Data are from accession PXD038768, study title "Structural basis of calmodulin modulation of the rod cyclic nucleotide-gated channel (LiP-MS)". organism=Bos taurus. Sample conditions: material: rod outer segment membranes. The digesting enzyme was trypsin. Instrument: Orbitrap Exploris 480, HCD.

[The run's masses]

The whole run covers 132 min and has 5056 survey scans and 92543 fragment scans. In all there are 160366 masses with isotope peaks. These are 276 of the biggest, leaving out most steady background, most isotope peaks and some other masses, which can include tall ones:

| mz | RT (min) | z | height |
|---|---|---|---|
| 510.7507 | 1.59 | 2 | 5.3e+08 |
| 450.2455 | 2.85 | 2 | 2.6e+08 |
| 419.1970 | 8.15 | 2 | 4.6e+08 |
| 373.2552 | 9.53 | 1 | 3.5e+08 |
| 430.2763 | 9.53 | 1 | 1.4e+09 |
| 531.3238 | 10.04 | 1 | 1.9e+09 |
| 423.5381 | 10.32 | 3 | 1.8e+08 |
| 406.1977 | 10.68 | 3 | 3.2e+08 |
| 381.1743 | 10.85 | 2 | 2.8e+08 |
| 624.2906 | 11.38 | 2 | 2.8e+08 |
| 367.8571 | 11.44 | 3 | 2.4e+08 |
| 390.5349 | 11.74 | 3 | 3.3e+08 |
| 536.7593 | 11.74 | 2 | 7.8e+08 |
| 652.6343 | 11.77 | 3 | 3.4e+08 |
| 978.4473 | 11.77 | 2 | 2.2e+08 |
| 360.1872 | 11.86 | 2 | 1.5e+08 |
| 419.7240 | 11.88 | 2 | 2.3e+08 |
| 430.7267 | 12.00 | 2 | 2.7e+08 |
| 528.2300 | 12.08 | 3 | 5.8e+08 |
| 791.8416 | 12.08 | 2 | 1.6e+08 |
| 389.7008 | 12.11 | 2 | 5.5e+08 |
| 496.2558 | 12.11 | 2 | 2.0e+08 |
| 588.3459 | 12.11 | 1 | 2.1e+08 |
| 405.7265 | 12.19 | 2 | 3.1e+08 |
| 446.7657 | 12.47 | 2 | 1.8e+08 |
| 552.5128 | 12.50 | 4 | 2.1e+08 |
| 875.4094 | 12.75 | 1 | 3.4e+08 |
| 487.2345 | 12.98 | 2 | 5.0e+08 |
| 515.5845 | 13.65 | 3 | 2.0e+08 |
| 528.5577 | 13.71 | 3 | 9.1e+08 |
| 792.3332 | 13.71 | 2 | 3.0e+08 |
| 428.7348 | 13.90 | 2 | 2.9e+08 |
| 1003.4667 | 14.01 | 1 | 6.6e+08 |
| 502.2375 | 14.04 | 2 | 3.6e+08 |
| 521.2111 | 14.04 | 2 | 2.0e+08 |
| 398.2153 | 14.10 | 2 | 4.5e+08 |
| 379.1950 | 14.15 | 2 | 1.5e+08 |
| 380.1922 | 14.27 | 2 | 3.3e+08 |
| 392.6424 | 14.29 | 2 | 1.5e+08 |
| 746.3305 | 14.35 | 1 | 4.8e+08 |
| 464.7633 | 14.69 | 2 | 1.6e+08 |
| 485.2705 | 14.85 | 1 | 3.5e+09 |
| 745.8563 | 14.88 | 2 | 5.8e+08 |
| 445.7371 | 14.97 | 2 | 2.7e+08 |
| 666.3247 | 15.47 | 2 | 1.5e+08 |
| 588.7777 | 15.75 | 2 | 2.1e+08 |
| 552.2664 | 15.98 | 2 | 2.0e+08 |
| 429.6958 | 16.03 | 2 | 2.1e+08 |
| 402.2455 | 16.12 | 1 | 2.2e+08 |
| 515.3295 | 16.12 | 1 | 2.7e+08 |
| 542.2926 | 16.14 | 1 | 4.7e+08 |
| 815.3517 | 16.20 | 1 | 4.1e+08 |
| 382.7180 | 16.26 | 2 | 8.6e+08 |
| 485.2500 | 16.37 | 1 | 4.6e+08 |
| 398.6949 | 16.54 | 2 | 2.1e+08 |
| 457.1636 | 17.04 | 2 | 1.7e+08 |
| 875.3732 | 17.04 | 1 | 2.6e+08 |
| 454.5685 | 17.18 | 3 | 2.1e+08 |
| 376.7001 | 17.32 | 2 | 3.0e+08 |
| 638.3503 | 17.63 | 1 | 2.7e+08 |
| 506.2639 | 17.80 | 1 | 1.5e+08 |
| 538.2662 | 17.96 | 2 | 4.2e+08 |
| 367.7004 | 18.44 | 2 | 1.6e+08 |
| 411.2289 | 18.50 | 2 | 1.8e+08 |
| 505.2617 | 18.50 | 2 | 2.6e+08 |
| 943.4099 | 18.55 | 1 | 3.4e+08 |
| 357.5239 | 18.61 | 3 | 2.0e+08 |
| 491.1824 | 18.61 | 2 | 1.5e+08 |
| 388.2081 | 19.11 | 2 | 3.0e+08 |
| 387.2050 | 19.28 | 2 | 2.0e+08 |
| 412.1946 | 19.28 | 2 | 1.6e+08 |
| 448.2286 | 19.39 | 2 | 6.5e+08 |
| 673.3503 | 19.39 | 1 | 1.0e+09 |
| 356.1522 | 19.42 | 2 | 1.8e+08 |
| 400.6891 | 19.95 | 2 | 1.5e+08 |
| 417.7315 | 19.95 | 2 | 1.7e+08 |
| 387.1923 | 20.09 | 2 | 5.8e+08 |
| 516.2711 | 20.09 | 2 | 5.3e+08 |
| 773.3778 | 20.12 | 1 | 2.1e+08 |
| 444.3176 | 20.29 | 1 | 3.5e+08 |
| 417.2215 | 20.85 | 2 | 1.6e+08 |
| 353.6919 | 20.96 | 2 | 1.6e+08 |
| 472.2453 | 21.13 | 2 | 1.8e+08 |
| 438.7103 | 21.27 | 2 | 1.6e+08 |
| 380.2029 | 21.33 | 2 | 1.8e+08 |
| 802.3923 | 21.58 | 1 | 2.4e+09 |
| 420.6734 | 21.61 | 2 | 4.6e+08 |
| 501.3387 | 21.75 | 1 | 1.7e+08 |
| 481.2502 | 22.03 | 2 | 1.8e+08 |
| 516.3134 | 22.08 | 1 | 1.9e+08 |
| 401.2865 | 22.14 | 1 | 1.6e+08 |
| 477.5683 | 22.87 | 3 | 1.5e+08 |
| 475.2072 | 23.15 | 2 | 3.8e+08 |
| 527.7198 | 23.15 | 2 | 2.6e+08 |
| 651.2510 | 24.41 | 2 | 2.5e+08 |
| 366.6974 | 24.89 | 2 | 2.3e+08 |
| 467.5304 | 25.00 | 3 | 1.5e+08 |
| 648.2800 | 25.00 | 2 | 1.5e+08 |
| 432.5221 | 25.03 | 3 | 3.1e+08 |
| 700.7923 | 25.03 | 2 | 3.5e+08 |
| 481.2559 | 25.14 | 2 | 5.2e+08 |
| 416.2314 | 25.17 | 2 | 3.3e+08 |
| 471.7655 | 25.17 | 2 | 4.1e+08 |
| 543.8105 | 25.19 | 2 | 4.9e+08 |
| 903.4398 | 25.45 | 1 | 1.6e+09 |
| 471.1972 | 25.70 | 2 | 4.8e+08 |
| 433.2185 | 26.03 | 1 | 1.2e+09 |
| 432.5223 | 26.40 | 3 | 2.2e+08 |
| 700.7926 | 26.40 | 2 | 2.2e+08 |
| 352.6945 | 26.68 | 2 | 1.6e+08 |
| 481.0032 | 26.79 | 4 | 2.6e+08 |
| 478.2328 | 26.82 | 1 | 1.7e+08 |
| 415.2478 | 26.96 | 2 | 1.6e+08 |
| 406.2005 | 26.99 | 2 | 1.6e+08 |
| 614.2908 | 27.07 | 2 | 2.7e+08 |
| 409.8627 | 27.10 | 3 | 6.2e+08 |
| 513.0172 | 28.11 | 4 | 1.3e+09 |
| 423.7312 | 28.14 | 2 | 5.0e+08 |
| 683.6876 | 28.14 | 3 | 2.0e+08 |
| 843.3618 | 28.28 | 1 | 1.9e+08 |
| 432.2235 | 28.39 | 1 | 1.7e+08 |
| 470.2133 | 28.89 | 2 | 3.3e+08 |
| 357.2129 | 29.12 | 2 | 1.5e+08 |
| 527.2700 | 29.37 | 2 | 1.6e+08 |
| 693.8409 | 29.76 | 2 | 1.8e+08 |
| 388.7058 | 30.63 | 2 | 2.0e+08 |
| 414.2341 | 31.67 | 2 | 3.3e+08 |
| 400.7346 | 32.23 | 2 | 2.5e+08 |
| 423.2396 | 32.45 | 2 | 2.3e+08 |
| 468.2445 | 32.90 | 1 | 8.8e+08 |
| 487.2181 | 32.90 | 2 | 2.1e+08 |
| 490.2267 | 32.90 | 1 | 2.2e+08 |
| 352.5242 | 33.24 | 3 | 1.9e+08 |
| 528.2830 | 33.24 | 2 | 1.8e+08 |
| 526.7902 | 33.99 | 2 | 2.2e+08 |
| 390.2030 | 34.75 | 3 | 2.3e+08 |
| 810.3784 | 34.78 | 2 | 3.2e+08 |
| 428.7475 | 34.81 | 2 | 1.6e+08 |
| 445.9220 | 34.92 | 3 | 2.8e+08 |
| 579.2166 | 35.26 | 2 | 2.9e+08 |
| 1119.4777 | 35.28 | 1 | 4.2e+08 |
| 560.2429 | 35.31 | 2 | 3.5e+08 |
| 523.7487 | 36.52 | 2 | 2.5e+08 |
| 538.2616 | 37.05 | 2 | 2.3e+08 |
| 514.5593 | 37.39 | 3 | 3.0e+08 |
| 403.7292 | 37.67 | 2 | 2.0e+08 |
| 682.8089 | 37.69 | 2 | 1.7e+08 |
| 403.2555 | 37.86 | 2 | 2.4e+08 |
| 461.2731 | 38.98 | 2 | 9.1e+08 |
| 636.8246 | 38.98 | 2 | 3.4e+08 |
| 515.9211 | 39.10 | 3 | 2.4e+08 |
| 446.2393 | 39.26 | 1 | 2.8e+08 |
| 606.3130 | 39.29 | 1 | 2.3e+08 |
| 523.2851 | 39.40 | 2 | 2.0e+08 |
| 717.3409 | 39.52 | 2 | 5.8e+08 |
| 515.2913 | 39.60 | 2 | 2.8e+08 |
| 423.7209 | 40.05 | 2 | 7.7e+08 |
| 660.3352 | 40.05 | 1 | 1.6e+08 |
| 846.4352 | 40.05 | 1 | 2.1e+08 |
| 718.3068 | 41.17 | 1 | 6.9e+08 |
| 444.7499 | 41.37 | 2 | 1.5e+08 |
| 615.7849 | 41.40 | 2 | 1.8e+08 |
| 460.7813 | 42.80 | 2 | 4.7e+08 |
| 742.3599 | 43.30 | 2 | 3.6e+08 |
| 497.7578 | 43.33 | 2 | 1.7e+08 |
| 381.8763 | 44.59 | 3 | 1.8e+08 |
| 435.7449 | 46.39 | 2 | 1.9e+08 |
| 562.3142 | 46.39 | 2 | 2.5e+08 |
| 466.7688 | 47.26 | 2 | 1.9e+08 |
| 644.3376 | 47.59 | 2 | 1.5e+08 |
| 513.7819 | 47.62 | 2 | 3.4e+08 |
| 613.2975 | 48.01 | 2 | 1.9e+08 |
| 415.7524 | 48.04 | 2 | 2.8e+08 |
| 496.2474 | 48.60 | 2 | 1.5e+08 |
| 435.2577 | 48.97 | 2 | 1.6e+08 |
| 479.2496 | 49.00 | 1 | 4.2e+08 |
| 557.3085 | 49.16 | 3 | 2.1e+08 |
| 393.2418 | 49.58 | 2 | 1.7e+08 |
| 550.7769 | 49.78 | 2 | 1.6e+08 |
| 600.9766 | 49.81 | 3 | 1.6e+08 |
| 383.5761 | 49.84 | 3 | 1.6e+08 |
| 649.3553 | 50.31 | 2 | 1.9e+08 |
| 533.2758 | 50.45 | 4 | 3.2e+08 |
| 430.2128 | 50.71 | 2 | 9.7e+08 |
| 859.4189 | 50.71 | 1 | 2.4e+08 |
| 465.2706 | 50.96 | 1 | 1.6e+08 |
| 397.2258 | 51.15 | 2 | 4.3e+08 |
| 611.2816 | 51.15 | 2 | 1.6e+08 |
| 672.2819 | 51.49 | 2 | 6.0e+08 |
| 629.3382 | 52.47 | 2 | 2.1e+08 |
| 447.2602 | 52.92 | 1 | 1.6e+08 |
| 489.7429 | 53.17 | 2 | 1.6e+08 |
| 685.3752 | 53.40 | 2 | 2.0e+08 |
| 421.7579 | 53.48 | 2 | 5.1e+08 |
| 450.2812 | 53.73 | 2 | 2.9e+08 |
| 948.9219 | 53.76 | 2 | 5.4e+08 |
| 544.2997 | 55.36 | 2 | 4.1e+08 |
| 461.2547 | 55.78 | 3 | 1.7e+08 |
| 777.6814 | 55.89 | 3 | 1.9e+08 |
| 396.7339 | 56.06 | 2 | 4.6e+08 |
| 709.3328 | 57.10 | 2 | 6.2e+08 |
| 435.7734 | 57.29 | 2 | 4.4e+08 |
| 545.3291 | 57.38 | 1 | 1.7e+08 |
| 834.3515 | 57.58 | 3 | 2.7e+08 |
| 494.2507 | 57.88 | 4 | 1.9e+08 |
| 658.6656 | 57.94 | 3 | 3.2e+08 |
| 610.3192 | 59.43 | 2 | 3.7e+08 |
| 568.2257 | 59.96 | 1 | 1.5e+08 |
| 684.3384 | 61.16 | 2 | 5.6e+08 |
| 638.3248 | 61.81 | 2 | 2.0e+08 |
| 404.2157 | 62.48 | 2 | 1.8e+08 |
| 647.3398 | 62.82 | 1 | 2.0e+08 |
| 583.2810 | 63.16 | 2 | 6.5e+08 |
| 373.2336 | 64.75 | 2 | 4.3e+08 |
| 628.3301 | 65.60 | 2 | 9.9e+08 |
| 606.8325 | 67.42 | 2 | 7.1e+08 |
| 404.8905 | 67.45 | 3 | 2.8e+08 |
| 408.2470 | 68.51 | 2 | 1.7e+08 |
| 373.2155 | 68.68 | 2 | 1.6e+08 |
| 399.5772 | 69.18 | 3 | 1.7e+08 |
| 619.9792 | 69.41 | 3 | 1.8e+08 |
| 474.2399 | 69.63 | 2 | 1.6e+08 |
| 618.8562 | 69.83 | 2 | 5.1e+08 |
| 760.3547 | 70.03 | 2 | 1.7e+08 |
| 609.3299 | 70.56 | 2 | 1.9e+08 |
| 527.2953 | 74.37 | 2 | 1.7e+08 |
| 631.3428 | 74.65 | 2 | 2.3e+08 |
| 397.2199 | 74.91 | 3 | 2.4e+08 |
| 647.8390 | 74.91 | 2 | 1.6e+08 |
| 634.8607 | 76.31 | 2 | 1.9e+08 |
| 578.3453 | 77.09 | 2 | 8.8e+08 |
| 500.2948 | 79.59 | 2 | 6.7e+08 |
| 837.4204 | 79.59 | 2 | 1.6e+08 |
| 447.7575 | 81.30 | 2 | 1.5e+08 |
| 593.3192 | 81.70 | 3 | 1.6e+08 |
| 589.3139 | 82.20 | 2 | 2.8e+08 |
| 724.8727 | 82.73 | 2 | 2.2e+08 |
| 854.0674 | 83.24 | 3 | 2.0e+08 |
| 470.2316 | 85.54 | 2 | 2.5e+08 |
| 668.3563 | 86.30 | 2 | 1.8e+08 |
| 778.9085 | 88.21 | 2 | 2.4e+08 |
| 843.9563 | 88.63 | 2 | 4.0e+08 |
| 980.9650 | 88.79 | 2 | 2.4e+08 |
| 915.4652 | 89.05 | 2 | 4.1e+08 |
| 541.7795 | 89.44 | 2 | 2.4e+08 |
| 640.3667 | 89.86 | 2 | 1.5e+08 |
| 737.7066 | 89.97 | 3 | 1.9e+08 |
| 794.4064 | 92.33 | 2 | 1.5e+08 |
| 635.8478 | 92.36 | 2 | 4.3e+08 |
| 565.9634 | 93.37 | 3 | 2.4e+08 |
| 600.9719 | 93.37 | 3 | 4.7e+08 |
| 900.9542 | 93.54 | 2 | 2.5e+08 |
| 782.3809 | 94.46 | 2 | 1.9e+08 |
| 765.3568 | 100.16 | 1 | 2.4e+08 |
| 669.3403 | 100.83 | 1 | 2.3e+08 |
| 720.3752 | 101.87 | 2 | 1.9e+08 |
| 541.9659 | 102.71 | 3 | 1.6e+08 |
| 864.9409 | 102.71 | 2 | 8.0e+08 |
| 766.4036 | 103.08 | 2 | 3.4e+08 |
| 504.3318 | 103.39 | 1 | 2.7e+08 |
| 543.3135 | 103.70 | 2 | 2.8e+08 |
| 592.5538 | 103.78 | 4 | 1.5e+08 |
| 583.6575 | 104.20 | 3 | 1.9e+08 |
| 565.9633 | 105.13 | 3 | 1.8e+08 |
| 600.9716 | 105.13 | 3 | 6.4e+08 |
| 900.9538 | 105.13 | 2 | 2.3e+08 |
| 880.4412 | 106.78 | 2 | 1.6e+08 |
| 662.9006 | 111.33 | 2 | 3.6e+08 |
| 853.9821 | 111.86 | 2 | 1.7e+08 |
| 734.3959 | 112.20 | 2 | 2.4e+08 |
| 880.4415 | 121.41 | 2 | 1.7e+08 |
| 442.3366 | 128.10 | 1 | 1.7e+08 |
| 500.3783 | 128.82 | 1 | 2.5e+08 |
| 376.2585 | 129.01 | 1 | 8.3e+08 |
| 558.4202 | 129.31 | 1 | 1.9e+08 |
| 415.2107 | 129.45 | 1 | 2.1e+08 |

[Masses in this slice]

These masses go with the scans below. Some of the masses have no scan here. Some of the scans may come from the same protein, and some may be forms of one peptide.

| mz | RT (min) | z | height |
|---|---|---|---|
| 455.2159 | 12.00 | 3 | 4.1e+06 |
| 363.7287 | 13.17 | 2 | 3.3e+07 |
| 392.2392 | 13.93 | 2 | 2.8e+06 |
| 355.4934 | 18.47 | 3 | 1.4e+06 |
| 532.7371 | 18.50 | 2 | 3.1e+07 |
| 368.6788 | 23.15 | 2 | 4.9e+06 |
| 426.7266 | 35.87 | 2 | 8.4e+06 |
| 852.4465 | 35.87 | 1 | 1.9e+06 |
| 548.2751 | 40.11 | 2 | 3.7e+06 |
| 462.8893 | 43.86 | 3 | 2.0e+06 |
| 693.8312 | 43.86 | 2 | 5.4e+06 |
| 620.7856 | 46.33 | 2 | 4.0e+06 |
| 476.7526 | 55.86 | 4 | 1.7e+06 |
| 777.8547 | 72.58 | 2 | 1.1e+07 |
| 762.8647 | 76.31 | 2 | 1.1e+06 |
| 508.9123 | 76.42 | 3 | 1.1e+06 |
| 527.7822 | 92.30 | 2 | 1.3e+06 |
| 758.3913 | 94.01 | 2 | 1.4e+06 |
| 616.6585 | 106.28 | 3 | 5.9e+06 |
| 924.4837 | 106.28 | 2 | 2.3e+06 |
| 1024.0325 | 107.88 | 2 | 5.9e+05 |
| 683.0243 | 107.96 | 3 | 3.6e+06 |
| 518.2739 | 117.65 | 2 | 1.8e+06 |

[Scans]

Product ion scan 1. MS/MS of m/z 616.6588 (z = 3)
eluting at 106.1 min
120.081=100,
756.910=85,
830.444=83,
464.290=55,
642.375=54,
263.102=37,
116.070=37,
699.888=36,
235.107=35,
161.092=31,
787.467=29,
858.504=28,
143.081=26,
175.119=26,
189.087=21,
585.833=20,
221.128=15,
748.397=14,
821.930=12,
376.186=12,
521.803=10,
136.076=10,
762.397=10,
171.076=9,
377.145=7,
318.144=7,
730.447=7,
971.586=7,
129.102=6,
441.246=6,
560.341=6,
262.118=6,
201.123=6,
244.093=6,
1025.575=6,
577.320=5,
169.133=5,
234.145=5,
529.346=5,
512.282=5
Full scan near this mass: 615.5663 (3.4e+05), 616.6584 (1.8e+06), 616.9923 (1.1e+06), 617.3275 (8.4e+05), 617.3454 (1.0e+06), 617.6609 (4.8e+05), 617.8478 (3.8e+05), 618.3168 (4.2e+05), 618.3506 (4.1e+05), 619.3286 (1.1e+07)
Suggested sequence: STFNDLQDLREQILR (confident)
Interpreted peaks: imm F 120.081; a2 161.092; b2-H2O 171.076; y1 175.119; b2 189.087; QD internal 244.093; FN internal 262.118; b3-H2O 318.144; FND internal 377.145; y7(2+) 464.290; y8(2+) 521.803; y4 529.346; y9-NH3(2+) 577.320; y9(2+) 585.833; y10(2+) 642.375; y11(2+) 699.888; y12-NH3(2+) 748.397; y12(2+) 756.910; y13-NH3(2+) 821.930; y13(2+) 830.444; y8-NH3 1025.575

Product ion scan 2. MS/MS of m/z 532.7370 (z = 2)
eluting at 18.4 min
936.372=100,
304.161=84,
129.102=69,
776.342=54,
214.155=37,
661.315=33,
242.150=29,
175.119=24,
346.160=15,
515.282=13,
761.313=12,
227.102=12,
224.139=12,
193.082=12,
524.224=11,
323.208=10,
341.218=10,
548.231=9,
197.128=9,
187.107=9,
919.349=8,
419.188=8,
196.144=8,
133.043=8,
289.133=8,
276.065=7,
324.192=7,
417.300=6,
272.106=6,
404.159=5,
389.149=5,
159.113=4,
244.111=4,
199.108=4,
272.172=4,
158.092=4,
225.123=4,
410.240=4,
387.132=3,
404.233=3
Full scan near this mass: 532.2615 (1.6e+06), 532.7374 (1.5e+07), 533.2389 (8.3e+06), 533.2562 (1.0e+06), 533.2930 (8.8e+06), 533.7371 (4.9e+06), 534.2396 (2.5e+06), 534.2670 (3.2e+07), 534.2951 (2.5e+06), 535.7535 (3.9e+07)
Suggested sequence: KC(+57.02)DLEDER (confident)
Interpreted peaks: imm C(cam) 133.043; y1-NH3 158.092; y1 175.119; b2-NH3 272.106; C(+57.02)D internal 276.065; b2 289.133; y2 304.161; b3-NH3 387.132; C(+57.02)DL internal 389.149; b3 404.159; y3 419.188; p-NH3(2+) 524.224; y4 548.231; y5 661.315; b6 761.313; y6 776.342; y7-NH3 919.349; y7 936.372

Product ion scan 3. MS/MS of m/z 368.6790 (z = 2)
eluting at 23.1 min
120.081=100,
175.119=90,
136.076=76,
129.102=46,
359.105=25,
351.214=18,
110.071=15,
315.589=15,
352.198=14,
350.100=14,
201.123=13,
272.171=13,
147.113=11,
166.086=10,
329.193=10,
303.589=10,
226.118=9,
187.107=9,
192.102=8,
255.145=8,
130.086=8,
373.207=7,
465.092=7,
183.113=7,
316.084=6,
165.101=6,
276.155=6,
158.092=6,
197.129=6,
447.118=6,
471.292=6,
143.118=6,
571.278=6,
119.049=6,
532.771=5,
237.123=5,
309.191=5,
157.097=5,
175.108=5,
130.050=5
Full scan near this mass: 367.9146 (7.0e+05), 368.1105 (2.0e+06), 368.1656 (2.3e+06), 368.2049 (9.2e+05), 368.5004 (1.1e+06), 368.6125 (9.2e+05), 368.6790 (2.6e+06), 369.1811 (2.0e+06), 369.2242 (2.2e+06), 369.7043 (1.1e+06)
Suggested sequence: no reliable match

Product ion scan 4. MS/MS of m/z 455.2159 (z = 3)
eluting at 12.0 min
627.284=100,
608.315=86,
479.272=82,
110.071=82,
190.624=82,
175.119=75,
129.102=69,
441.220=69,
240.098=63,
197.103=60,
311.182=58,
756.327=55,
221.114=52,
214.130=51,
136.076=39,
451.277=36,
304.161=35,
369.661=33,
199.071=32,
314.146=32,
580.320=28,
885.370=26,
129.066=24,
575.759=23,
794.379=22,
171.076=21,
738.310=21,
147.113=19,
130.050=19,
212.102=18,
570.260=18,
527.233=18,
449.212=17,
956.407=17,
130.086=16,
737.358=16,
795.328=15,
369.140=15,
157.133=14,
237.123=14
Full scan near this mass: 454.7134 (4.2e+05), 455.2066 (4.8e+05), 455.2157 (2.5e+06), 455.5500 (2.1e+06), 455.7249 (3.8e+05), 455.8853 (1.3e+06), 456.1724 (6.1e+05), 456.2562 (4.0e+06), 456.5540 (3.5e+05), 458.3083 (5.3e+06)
Suggested sequence: GRPPAEEGEHER (confident)
Interpreted peaks: imm H 110.071; y1 175.119; b2-NH3 197.103; b2 214.130; y3(2+) 221.114; y2 304.161; b3 311.182; y5(2+) 314.146; y6-H2O(2+) 369.661; y3 441.220; p-H2O(3+) 449.212; a5 451.277; b5 479.272; y9(2+) 527.233; y4 570.260; y10(2+) 575.759; a6 580.320; b6 608.315; y5 627.284; b7 737.358; y6-H2O 738.310; y6 756.327; b8 794.379; y7 885.370; y8 956.407

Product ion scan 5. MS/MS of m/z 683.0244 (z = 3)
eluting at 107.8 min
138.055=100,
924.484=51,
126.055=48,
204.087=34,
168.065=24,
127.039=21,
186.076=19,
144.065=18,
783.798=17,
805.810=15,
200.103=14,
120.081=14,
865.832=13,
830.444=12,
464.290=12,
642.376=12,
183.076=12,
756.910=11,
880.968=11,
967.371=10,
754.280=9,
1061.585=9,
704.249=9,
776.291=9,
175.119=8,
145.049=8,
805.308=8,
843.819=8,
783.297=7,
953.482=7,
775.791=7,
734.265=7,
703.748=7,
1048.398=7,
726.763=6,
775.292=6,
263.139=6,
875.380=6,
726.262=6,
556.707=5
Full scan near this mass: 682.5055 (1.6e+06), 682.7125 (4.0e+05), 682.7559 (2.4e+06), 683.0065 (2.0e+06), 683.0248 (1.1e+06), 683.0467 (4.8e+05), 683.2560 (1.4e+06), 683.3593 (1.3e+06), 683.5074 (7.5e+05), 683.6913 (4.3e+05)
Relative to scan 1, this peptide measures about 199.10 Da heavier. Shared peaks include that scan's y1, y7(2+), y10(2+), y12(2+) and y13(2+).
Suggested sequence: AQSTFNDLQDLREQILR (probable)
Interpreted peaks: imm F 120.081; y1 175.119; b2-NH3 183.076; b2 200.103; y7(2+) 464.290; y10(2+) 642.376; y12(2+) 756.910; y13(2+) 830.444; y14(2+) 880.968; y15(2+) 924.484

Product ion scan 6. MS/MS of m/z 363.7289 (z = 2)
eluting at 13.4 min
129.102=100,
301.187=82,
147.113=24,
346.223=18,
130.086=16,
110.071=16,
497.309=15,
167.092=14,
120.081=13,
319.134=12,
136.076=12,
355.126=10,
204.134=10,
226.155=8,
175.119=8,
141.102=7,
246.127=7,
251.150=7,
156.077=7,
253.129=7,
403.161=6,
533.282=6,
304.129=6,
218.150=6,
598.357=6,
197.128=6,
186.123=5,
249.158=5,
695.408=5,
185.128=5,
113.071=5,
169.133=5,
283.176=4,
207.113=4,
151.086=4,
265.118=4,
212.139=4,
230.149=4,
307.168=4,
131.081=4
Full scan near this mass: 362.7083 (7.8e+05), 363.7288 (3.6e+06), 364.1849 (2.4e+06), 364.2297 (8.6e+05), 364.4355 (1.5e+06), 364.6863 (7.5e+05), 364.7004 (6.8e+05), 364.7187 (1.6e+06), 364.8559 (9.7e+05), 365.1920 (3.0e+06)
Suggested sequence: KTPVPGK (confident)
Interpreted peaks: y1-H2O 129.102; y1-NH3 130.086; y1 147.113; y2-H2O 186.123; y2 204.134; b2-H2O 212.139; b2 230.149; y5(2+) 249.158; y3-H2O 283.176; y3 301.187; y5 497.309; y6 598.357

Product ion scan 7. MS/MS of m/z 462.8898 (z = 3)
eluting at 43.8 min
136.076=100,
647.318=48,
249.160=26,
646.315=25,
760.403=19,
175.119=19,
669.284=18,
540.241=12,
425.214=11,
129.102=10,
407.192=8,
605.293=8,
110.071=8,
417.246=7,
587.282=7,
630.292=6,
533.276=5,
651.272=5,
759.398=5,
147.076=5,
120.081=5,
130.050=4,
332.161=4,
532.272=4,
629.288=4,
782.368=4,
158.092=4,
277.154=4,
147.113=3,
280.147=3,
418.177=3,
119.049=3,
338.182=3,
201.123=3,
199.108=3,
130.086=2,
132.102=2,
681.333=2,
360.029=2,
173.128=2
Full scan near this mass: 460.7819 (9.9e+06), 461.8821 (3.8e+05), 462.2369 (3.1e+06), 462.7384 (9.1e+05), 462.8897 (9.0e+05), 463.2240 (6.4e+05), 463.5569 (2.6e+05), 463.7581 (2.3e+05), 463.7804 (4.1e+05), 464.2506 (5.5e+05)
Suggested sequence: KYDPTIEDSYR (confident)
Interpreted peaks: imm Y 136.076; y1-NH3 158.092; y1 175.119; PT internal 199.108; y2 338.182; b3 407.192; y3 425.214; y4 540.241; b5-H2O 587.282; b5 605.293; y5-H2O 651.272; y5 669.284; y6 782.368

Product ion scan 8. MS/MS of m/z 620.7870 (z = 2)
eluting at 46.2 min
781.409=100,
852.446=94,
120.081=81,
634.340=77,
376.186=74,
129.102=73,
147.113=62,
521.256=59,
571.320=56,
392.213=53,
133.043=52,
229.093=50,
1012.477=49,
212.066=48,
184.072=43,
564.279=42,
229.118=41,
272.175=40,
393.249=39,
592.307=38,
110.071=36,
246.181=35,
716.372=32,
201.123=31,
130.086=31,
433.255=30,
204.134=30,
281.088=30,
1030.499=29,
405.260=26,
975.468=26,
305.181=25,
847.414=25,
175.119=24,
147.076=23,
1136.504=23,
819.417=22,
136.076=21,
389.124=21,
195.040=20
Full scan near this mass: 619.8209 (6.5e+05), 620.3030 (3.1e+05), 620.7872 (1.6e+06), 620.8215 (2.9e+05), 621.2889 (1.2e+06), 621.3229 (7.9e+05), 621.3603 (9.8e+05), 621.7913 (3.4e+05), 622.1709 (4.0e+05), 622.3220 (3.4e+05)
Suggested sequence: NNC(+57.02)AFLESSAK (confident)
Interpreted peaks: imm F 120.081; y1-H2O 129.102; y1-NH3 130.086; imm C(cam) 133.043; y1 147.113; y2-NH3 201.123; b2-NH3 212.066; b2 229.093; y3 305.181; b3 389.124; y4 392.213; y5 521.256; y6 634.340; y7 781.409; y8 852.446; y9 1012.477

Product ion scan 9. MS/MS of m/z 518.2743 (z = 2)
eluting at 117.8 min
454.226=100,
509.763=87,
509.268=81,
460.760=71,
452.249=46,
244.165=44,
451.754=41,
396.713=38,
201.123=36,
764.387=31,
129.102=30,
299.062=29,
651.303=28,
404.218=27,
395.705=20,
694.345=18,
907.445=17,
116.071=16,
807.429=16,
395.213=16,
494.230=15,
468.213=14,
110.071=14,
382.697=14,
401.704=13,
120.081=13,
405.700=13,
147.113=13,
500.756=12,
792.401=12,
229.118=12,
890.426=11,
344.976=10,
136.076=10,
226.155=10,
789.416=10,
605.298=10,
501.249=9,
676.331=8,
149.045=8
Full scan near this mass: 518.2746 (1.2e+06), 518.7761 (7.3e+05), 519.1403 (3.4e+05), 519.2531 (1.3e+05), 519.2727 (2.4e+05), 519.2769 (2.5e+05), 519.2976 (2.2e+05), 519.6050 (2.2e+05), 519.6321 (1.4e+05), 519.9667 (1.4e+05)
Suggested sequence: DILADLIPK and a calcium ion in place of two protons (+37.947 Da), position not fixed by the fragments (probable)
Interpreted peaks: y1-H2O 129.102; y1 147.113; a2 201.123; y2-H2O 226.155; b2 229.118; y2 244.165; y7-H2O(2+) 395.213; y7-NH3(2+) 395.705; y7(2+) 404.218; y8-H2O(2+) 451.754; y8-NH3(2+) 452.249; y8(2+) 460.760; p-H2O(2+) 509.268; p-NH3(2+) 509.763; y5-H2O 605.298; y6-H2O 676.331; y6 694.345; y7-H2O 789.416; y7 807.429

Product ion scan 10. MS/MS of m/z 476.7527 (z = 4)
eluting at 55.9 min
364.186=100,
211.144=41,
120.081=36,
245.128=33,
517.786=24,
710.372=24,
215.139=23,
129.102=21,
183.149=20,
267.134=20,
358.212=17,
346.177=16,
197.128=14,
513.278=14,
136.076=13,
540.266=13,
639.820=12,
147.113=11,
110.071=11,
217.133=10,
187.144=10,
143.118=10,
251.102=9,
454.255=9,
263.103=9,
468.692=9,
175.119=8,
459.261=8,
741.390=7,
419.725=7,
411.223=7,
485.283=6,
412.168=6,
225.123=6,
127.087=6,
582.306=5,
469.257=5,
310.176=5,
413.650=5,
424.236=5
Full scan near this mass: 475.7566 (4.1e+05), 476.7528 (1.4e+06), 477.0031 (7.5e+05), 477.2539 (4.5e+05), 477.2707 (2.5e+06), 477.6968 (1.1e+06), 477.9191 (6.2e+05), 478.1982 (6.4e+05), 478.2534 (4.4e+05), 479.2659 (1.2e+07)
Suggested sequence: RPTSALDEPVSHWRPR (probable)
Interpreted peaks: imm H 110.071; y1 175.119; y6(2+) 419.725; y7(2+) 469.257; a5 485.283; b5 513.278; y8(2+) 517.786; y9(2+) 582.306; y10(2+) 639.820; b7 741.390

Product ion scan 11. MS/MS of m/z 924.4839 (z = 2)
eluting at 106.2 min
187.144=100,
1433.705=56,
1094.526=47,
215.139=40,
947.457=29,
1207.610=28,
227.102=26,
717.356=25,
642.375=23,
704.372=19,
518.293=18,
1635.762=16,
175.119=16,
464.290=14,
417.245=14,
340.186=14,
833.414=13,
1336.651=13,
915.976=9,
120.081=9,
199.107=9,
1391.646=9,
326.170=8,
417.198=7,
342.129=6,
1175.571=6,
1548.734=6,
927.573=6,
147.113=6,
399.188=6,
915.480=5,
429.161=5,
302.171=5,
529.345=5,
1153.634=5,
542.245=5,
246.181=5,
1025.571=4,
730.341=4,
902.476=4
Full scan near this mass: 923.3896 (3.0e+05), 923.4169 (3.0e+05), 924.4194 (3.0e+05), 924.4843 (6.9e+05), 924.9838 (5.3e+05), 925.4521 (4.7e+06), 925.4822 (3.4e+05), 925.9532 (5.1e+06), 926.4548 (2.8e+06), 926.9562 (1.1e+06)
The same neutral mass as scan 1, in a different charge state and at about the same time. Shared peaks include that scan's y1, y4, y7(2+) and y10(2+).
Suggested sequence: STFNDLQDLREQILR (probable)
Interpreted peaks: imm F 120.081; y1 175.119; y7(2+) 464.290; y4 529.345; y10(2+) 642.375; p-H2O(2+) 915.480; p-NH3(2+) 915.976; y7 927.573; y8-NH3 1025.571; y9-NH3 1153.634

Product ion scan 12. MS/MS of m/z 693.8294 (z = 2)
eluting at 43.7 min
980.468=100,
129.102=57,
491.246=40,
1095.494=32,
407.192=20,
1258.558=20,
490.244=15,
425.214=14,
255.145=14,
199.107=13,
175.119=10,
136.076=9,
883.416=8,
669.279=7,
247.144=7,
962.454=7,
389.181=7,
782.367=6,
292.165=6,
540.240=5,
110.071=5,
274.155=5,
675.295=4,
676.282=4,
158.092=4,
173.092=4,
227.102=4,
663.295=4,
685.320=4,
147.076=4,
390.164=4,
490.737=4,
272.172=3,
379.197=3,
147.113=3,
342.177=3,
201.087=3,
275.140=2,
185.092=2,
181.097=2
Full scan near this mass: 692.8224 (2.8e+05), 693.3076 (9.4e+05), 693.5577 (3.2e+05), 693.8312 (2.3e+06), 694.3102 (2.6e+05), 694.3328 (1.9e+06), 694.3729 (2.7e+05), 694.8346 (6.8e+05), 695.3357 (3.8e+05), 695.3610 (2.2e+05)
The same neutral mass as scan 7, in a different charge state and at about the same time. The peaks in common include scan 7's b3, y1, y3, y4, y5 and y6.
Suggested sequence: KYDPTIEDSYR (confident)
Interpreted peaks: imm Y 136.076; y1-NH3 158.092; y1 175.119; PT-H2O internal 181.097; PT internal 199.107; b2-H2O 274.155; b2-NH3 275.140; b2 292.165; a3 379.197; b3-H2O 389.181; b3-NH3 390.164; b3 407.192; y3 425.214; y8(2+) 490.737; y4 540.240; y5 669.279; p-NH3(2+) 685.320; y6 782.367; y7 883.416; b8 962.454; y8 980.468; y9 1095.494; y10 1258.558

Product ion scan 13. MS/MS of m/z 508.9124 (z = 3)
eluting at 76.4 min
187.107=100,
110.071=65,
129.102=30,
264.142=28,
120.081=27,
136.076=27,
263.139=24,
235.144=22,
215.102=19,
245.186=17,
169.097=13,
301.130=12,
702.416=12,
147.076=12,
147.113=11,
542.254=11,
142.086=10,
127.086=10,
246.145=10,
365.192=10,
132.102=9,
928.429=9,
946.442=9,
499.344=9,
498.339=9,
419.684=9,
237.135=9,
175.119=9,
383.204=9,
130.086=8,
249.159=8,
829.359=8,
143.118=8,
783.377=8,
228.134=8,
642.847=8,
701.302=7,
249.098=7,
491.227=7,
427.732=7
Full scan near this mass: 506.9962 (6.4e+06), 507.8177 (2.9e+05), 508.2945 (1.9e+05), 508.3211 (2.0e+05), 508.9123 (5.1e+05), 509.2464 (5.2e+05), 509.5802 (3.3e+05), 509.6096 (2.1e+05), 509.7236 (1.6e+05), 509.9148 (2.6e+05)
Suggested sequence: DVVQHYWDVHVQ (confident)
Interpreted peaks: imm H 110.071; imm Y 136.076; y1 147.076; a2 187.107; b2 215.102; y2-H2O 228.134; VH internal 237.135; y2 246.145; HY internal 301.130; y3-H2O 365.192; y3 383.204; y8(2+) 542.254; y6 783.377; b7 928.429; y7 946.442

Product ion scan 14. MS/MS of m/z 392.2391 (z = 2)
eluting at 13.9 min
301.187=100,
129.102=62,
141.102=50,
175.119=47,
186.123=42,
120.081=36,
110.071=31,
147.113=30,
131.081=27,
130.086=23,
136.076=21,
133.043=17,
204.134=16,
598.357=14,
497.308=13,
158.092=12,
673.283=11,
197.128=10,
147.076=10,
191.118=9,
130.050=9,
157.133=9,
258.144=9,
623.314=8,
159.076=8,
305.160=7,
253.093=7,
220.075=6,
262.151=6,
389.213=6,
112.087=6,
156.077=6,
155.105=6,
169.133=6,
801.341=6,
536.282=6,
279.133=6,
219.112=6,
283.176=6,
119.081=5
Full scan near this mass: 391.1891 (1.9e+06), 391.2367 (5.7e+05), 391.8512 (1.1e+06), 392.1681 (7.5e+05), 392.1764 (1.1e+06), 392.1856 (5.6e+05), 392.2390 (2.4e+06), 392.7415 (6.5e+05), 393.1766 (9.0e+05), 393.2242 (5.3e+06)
Compared with scan 6, this peptide measures about 57.02 Da heavier. The peaks in common include scan 6's y1, y2, y3, y5 and y6.
Suggested sequence: (+57.02)-KTPVPGK (likely); alternatively K(+57.02)TPVPGK (unlikely)
Interpreted peaks (best match): y1-H2O 129.102; y1-NH3 130.086; y1 147.113; b1 186.123; y2 204.134; y3-H2O 283.176; y3 301.187; y5 497.308; y6 598.357

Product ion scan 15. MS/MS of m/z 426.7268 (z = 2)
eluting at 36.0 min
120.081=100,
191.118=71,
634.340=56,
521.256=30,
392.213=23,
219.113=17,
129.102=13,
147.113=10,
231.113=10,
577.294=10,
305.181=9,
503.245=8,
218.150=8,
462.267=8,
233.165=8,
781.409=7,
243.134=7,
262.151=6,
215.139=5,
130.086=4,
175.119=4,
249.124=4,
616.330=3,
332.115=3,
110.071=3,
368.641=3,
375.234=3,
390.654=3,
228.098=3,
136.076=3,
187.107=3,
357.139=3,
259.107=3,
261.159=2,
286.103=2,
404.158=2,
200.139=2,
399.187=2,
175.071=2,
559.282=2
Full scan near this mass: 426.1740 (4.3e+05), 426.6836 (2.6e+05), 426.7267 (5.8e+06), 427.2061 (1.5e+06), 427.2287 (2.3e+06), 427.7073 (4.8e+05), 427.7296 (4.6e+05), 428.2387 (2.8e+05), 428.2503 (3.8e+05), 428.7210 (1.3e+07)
Relative to scan 8, the neutral mass is about 388.12 Da lighter. The peaks in common include that scan's y1, y3, y4, y5, y6 and y7.
Suggested sequence: AFLESSAK (confident)
Interpreted peaks: imm F 120.081; y1-H2O 129.102; y1-NH3 130.086; y1 147.113; SS internal 175.071; a2 191.118; y2-H2O 200.139; LE-CO internal 215.139; y2 218.150; b2 219.113; FL-CO internal 233.165; LE internal 243.134; FL internal 261.159; y3 305.181; y4 392.213; y5-H2O 503.245; y5 521.256; y6-H2O 616.330; y6 634.340; y7 781.409

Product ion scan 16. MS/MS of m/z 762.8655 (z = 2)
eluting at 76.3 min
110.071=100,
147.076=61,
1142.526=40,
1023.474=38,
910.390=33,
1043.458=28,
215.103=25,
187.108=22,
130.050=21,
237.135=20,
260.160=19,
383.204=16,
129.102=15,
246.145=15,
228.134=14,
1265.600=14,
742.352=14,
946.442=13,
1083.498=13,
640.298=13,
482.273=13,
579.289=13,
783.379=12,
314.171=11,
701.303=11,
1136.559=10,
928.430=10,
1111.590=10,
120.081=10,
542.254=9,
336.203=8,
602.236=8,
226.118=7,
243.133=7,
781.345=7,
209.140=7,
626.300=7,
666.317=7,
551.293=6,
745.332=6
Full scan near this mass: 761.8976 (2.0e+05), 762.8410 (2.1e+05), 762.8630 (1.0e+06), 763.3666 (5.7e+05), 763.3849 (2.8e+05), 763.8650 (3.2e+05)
Same neutral mass as scan 13, at another charge and at about the same time. Shared peaks include that scan's b2, b7, y1, y2, y3, y6, y7 and y8(2+).
Suggested sequence: DVVQHYWDVHVQ (confident)
Interpreted peaks: imm H 110.071; y1-NH3 130.050; y1 147.076; a2 187.108; VH-CO internal 209.140; b2 215.103; y2-H2O 228.134; VH internal 237.135; y2 246.145; b3 314.171; VHV internal 336.203; y3 383.204; y4 482.273; y8(2+) 542.254; a5 551.293; b5 579.289; HYWD internal 602.236; b10(2+) 640.298; b6 742.352; y6 783.379; b7 928.430; y7 946.442; b8 1043.458; y8 1083.498; b9 1142.526

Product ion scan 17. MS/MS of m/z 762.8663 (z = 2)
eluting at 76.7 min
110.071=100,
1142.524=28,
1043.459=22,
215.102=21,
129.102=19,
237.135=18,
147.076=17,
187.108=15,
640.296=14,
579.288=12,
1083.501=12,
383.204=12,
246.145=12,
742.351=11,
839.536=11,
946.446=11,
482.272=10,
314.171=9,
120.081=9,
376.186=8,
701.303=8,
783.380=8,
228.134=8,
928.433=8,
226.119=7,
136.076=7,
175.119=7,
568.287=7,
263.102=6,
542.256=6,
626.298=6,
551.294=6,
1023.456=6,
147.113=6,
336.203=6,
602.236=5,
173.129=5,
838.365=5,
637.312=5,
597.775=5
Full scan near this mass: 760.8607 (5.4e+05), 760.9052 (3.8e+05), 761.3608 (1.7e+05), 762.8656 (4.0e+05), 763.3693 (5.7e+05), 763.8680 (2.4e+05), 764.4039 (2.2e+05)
Same precursor as scan 16 and at about the same time. Recurring here: that scan's y1, y2, y3, y4, y6, y7, y8 and y8(2+).
Suggested sequence: DVVQHYWDVHVQ (confident)
Interpreted peaks: imm H 110.071; imm Y 136.076; y1 147.076; a2 187.108; b2 215.102; y2-H2O 228.134; VH internal 237.135; y2 246.145; b3 314.171; VHV internal 336.203; y3 383.204; y4 482.272; y8(2+) 542.256; a5 551.294; b5 579.288; y9-NH3(2+) 597.775; HYWD internal 602.236; b10(2+) 640.296; b6 742.351; y6 783.380; b7 928.433; y7 946.446; b8 1043.459; y8 1083.501; b9 1142.524

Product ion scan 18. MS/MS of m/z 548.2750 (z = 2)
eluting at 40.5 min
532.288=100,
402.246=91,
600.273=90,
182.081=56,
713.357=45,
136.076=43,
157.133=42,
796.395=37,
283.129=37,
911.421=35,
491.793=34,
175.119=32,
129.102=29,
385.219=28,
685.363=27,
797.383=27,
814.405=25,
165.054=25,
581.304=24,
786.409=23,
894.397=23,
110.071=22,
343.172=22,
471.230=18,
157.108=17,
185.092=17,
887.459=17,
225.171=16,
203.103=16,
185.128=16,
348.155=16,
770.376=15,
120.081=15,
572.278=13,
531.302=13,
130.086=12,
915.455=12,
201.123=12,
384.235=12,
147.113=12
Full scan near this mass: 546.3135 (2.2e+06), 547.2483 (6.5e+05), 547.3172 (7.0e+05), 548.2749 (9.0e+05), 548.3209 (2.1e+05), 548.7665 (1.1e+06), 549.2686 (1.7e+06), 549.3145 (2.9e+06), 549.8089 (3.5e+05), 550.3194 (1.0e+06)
Suggested sequence: ALNSESTFAR (likely)
Interpreted peaks: imm F 120.081; y1-H2O 157.108; a2 157.133; y1 175.119; b2 185.128; y5 581.304; y7 797.383; y8-NH3 894.397; y8 911.421

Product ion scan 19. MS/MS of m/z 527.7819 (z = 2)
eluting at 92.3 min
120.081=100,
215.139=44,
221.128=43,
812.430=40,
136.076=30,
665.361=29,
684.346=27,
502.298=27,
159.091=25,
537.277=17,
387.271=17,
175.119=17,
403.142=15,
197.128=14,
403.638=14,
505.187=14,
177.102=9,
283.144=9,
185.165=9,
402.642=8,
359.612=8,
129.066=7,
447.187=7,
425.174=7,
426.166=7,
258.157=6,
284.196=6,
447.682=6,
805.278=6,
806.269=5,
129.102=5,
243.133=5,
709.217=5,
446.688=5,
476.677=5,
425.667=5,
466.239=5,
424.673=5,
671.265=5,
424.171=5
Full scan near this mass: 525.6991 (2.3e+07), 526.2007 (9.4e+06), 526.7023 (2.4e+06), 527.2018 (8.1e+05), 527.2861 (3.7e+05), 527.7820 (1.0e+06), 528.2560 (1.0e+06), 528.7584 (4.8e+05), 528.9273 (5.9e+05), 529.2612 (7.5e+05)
Suggested sequence: EIFYDLVR (confident)
Interpreted peaks: imm F 120.081; imm Y 136.076; y1 175.119; a2 215.139; b2 243.133; y3 387.271; FYD internal 426.166; y4 502.298; y5 665.361; y6 812.430

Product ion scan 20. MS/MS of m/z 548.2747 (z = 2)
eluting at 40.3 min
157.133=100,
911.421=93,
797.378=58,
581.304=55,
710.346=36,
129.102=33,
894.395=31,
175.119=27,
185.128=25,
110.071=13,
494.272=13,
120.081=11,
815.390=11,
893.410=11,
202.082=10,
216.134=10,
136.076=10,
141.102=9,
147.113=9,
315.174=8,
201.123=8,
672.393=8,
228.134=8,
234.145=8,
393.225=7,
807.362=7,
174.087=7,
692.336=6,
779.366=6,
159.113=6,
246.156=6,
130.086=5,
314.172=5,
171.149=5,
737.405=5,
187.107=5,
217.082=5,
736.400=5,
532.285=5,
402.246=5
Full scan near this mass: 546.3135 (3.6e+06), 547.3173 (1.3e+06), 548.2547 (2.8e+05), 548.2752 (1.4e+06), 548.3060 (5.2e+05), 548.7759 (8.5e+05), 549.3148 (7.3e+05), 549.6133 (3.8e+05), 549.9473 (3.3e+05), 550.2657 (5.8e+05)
Suggested sequence: ALNSESTFAR (confident)
Interpreted peaks: imm F 120.081; a2 157.133; NS-CO internal 174.087; y1 175.119; b2 185.128; NS internal 202.082; SE internal 217.082; LN internal 228.134; y2 246.156; y3 393.225; y4 494.272; y5 581.304; y6-H2O 692.336; y6 710.346; y7-H2O 779.366; y7 797.378; y8-H2O 893.410; y8-NH3 894.395; y8 911.421

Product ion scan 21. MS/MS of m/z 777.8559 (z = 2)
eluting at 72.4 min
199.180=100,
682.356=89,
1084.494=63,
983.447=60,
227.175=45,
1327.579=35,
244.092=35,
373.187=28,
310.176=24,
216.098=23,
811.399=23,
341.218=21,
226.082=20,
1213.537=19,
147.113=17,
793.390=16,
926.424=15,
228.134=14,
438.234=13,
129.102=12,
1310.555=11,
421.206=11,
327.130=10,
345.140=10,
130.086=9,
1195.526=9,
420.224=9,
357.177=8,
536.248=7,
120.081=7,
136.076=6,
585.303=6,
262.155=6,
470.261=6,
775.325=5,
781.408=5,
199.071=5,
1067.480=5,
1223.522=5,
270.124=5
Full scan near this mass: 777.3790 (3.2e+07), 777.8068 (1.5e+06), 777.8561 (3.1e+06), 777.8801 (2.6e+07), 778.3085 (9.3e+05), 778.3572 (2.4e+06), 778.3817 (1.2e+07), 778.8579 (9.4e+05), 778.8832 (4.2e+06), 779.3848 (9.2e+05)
Suggested sequence: QWNNC(+57.02)AFLESSAK (possible)
Interpreted peaks: imm F 120.081; y1-H2O 129.102; y1-NH3 130.086; y1 147.113; y7 781.408; y11-NH3 1223.522

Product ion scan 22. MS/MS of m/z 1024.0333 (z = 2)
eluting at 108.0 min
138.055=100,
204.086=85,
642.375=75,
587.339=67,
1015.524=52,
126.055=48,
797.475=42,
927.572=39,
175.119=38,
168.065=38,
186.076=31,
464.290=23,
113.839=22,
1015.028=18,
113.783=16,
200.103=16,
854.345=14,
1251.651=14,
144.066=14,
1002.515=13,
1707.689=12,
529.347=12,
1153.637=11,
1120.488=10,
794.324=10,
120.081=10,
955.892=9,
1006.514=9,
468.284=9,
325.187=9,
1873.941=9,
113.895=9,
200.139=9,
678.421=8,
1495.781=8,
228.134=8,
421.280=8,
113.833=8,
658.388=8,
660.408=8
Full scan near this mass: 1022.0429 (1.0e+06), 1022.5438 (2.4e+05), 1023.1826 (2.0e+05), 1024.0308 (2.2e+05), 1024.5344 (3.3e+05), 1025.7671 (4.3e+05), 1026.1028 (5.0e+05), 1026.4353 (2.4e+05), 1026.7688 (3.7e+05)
The same neutral mass as scan 5, in a different charge state and at about the same time. Recurring here: scan 5's b2, y1 and y10(2+).
Suggested sequence: AQSTFNDLQDLREQILR (probable)
Interpreted peaks: imm F 120.081; y1 175.119; b2 200.103; y4 529.347; y10(2+) 642.375; y5 658.388; y7 927.572; p-H2O(2+) 1015.028; p-NH3(2+) 1015.524; b10 1120.488; y9-NH3 1153.637; y12-NH3 1495.781

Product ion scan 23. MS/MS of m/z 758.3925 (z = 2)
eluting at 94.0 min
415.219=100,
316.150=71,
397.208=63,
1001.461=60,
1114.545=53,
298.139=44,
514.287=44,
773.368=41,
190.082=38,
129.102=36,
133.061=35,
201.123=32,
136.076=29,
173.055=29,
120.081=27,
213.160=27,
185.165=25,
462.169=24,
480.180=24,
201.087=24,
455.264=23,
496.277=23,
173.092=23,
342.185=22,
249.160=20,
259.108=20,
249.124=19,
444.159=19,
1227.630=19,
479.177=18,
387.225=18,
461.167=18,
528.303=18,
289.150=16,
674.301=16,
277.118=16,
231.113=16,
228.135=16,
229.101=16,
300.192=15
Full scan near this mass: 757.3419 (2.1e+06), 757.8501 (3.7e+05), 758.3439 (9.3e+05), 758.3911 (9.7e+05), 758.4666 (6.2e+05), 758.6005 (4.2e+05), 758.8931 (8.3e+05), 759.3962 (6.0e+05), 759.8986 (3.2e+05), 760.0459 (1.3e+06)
Suggested sequence: VKDTDDVPMILVGN (confident)
Interpreted peaks: y1 133.061; y2-NH3 173.055; y2 190.082; y3 289.150; PMI internal 342.185; b6 674.301; b7 773.368; b9 1001.461; b10 1114.545; b11 1227.630

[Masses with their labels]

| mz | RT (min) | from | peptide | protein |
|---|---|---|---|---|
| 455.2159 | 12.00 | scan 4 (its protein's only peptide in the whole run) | GRPPAEEGEHER | SLC35F6 (rests on one peptide) |
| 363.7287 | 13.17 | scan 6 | KTPVPGK | RAP1B |
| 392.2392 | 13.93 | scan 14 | (+57.02)-KTPVPGK (site uncertain) | RAP1B |
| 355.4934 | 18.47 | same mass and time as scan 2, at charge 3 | KC(+57.02)DLEDER | RAP1B (or a close relative) |
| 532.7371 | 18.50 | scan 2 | KC(+57.02)DLEDER | RAP1B (or a close relative) |
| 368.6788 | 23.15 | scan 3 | unknown | - |
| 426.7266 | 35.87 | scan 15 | AFLESSAK | RAP1B (or a close relative) |
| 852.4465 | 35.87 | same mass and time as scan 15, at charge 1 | AFLESSAK | RAP1B (or a close relative) |
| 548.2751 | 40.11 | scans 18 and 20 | ALNSESTFAR | CS |
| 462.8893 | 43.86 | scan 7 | KYDPTIEDSYR | RAP1B (or a close relative) |
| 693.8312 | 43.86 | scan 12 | KYDPTIEDSYR | RAP1B (or a close relative) |
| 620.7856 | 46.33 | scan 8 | NNC(+57.02)AFLESSAK | RAP1B |
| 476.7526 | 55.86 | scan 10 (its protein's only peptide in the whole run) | RPTSALDEPVSHWRPR | CLPTM1L (rests on one peptide) |
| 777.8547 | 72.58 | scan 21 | QWNNC(+57.02)AFLESSAK (uncertain) | RAP1B, if the peptide is right |
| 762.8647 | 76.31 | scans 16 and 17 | DVVQHYWDVHVQ | LAMP2 |
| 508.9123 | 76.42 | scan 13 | DVVQHYWDVHVQ | LAMP2 |
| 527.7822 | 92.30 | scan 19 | EIFYDLVR | RAP1B (or a close relative) |
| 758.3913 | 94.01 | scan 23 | VKDTDDVPMILVGN | RAP1B |
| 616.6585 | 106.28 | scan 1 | STFNDLQDLREQILR | RAP1B (or a close relative) |
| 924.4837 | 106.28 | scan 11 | STFNDLQDLREQILR | RAP1B (or a close relative) |
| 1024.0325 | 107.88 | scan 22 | AQSTFNDLQDLREQILR | RAP1B (or a close relative) |
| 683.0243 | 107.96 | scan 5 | AQSTFNDLQDLREQILR | RAP1B (or a close relative) |
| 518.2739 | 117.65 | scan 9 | DILADLIPK with a calcium ion in place of two protons (+37.947 Da); the site is not settled | CS |

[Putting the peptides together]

- Scans 1, 2, 5, 6, 7, 8, 11, 12, 14, 15, 19, 22 and 23: 9 peptides of Ras-related protein Rap-1b (RAP1B, P61223). These scans cover residues 31-41, 86-124, 139-149, 156-163 and 168-174 of its 184 residues. 6 of the peptides could also come from a close relative. Scan 21 may belong here too.
- Scans 9 and 20: 2 peptides of Citrate synthase, mitochondrial (CS, Q29RK1). These scans cover residues 35-43 and 174-183 of its 466 residues. Scan 18 may belong here too.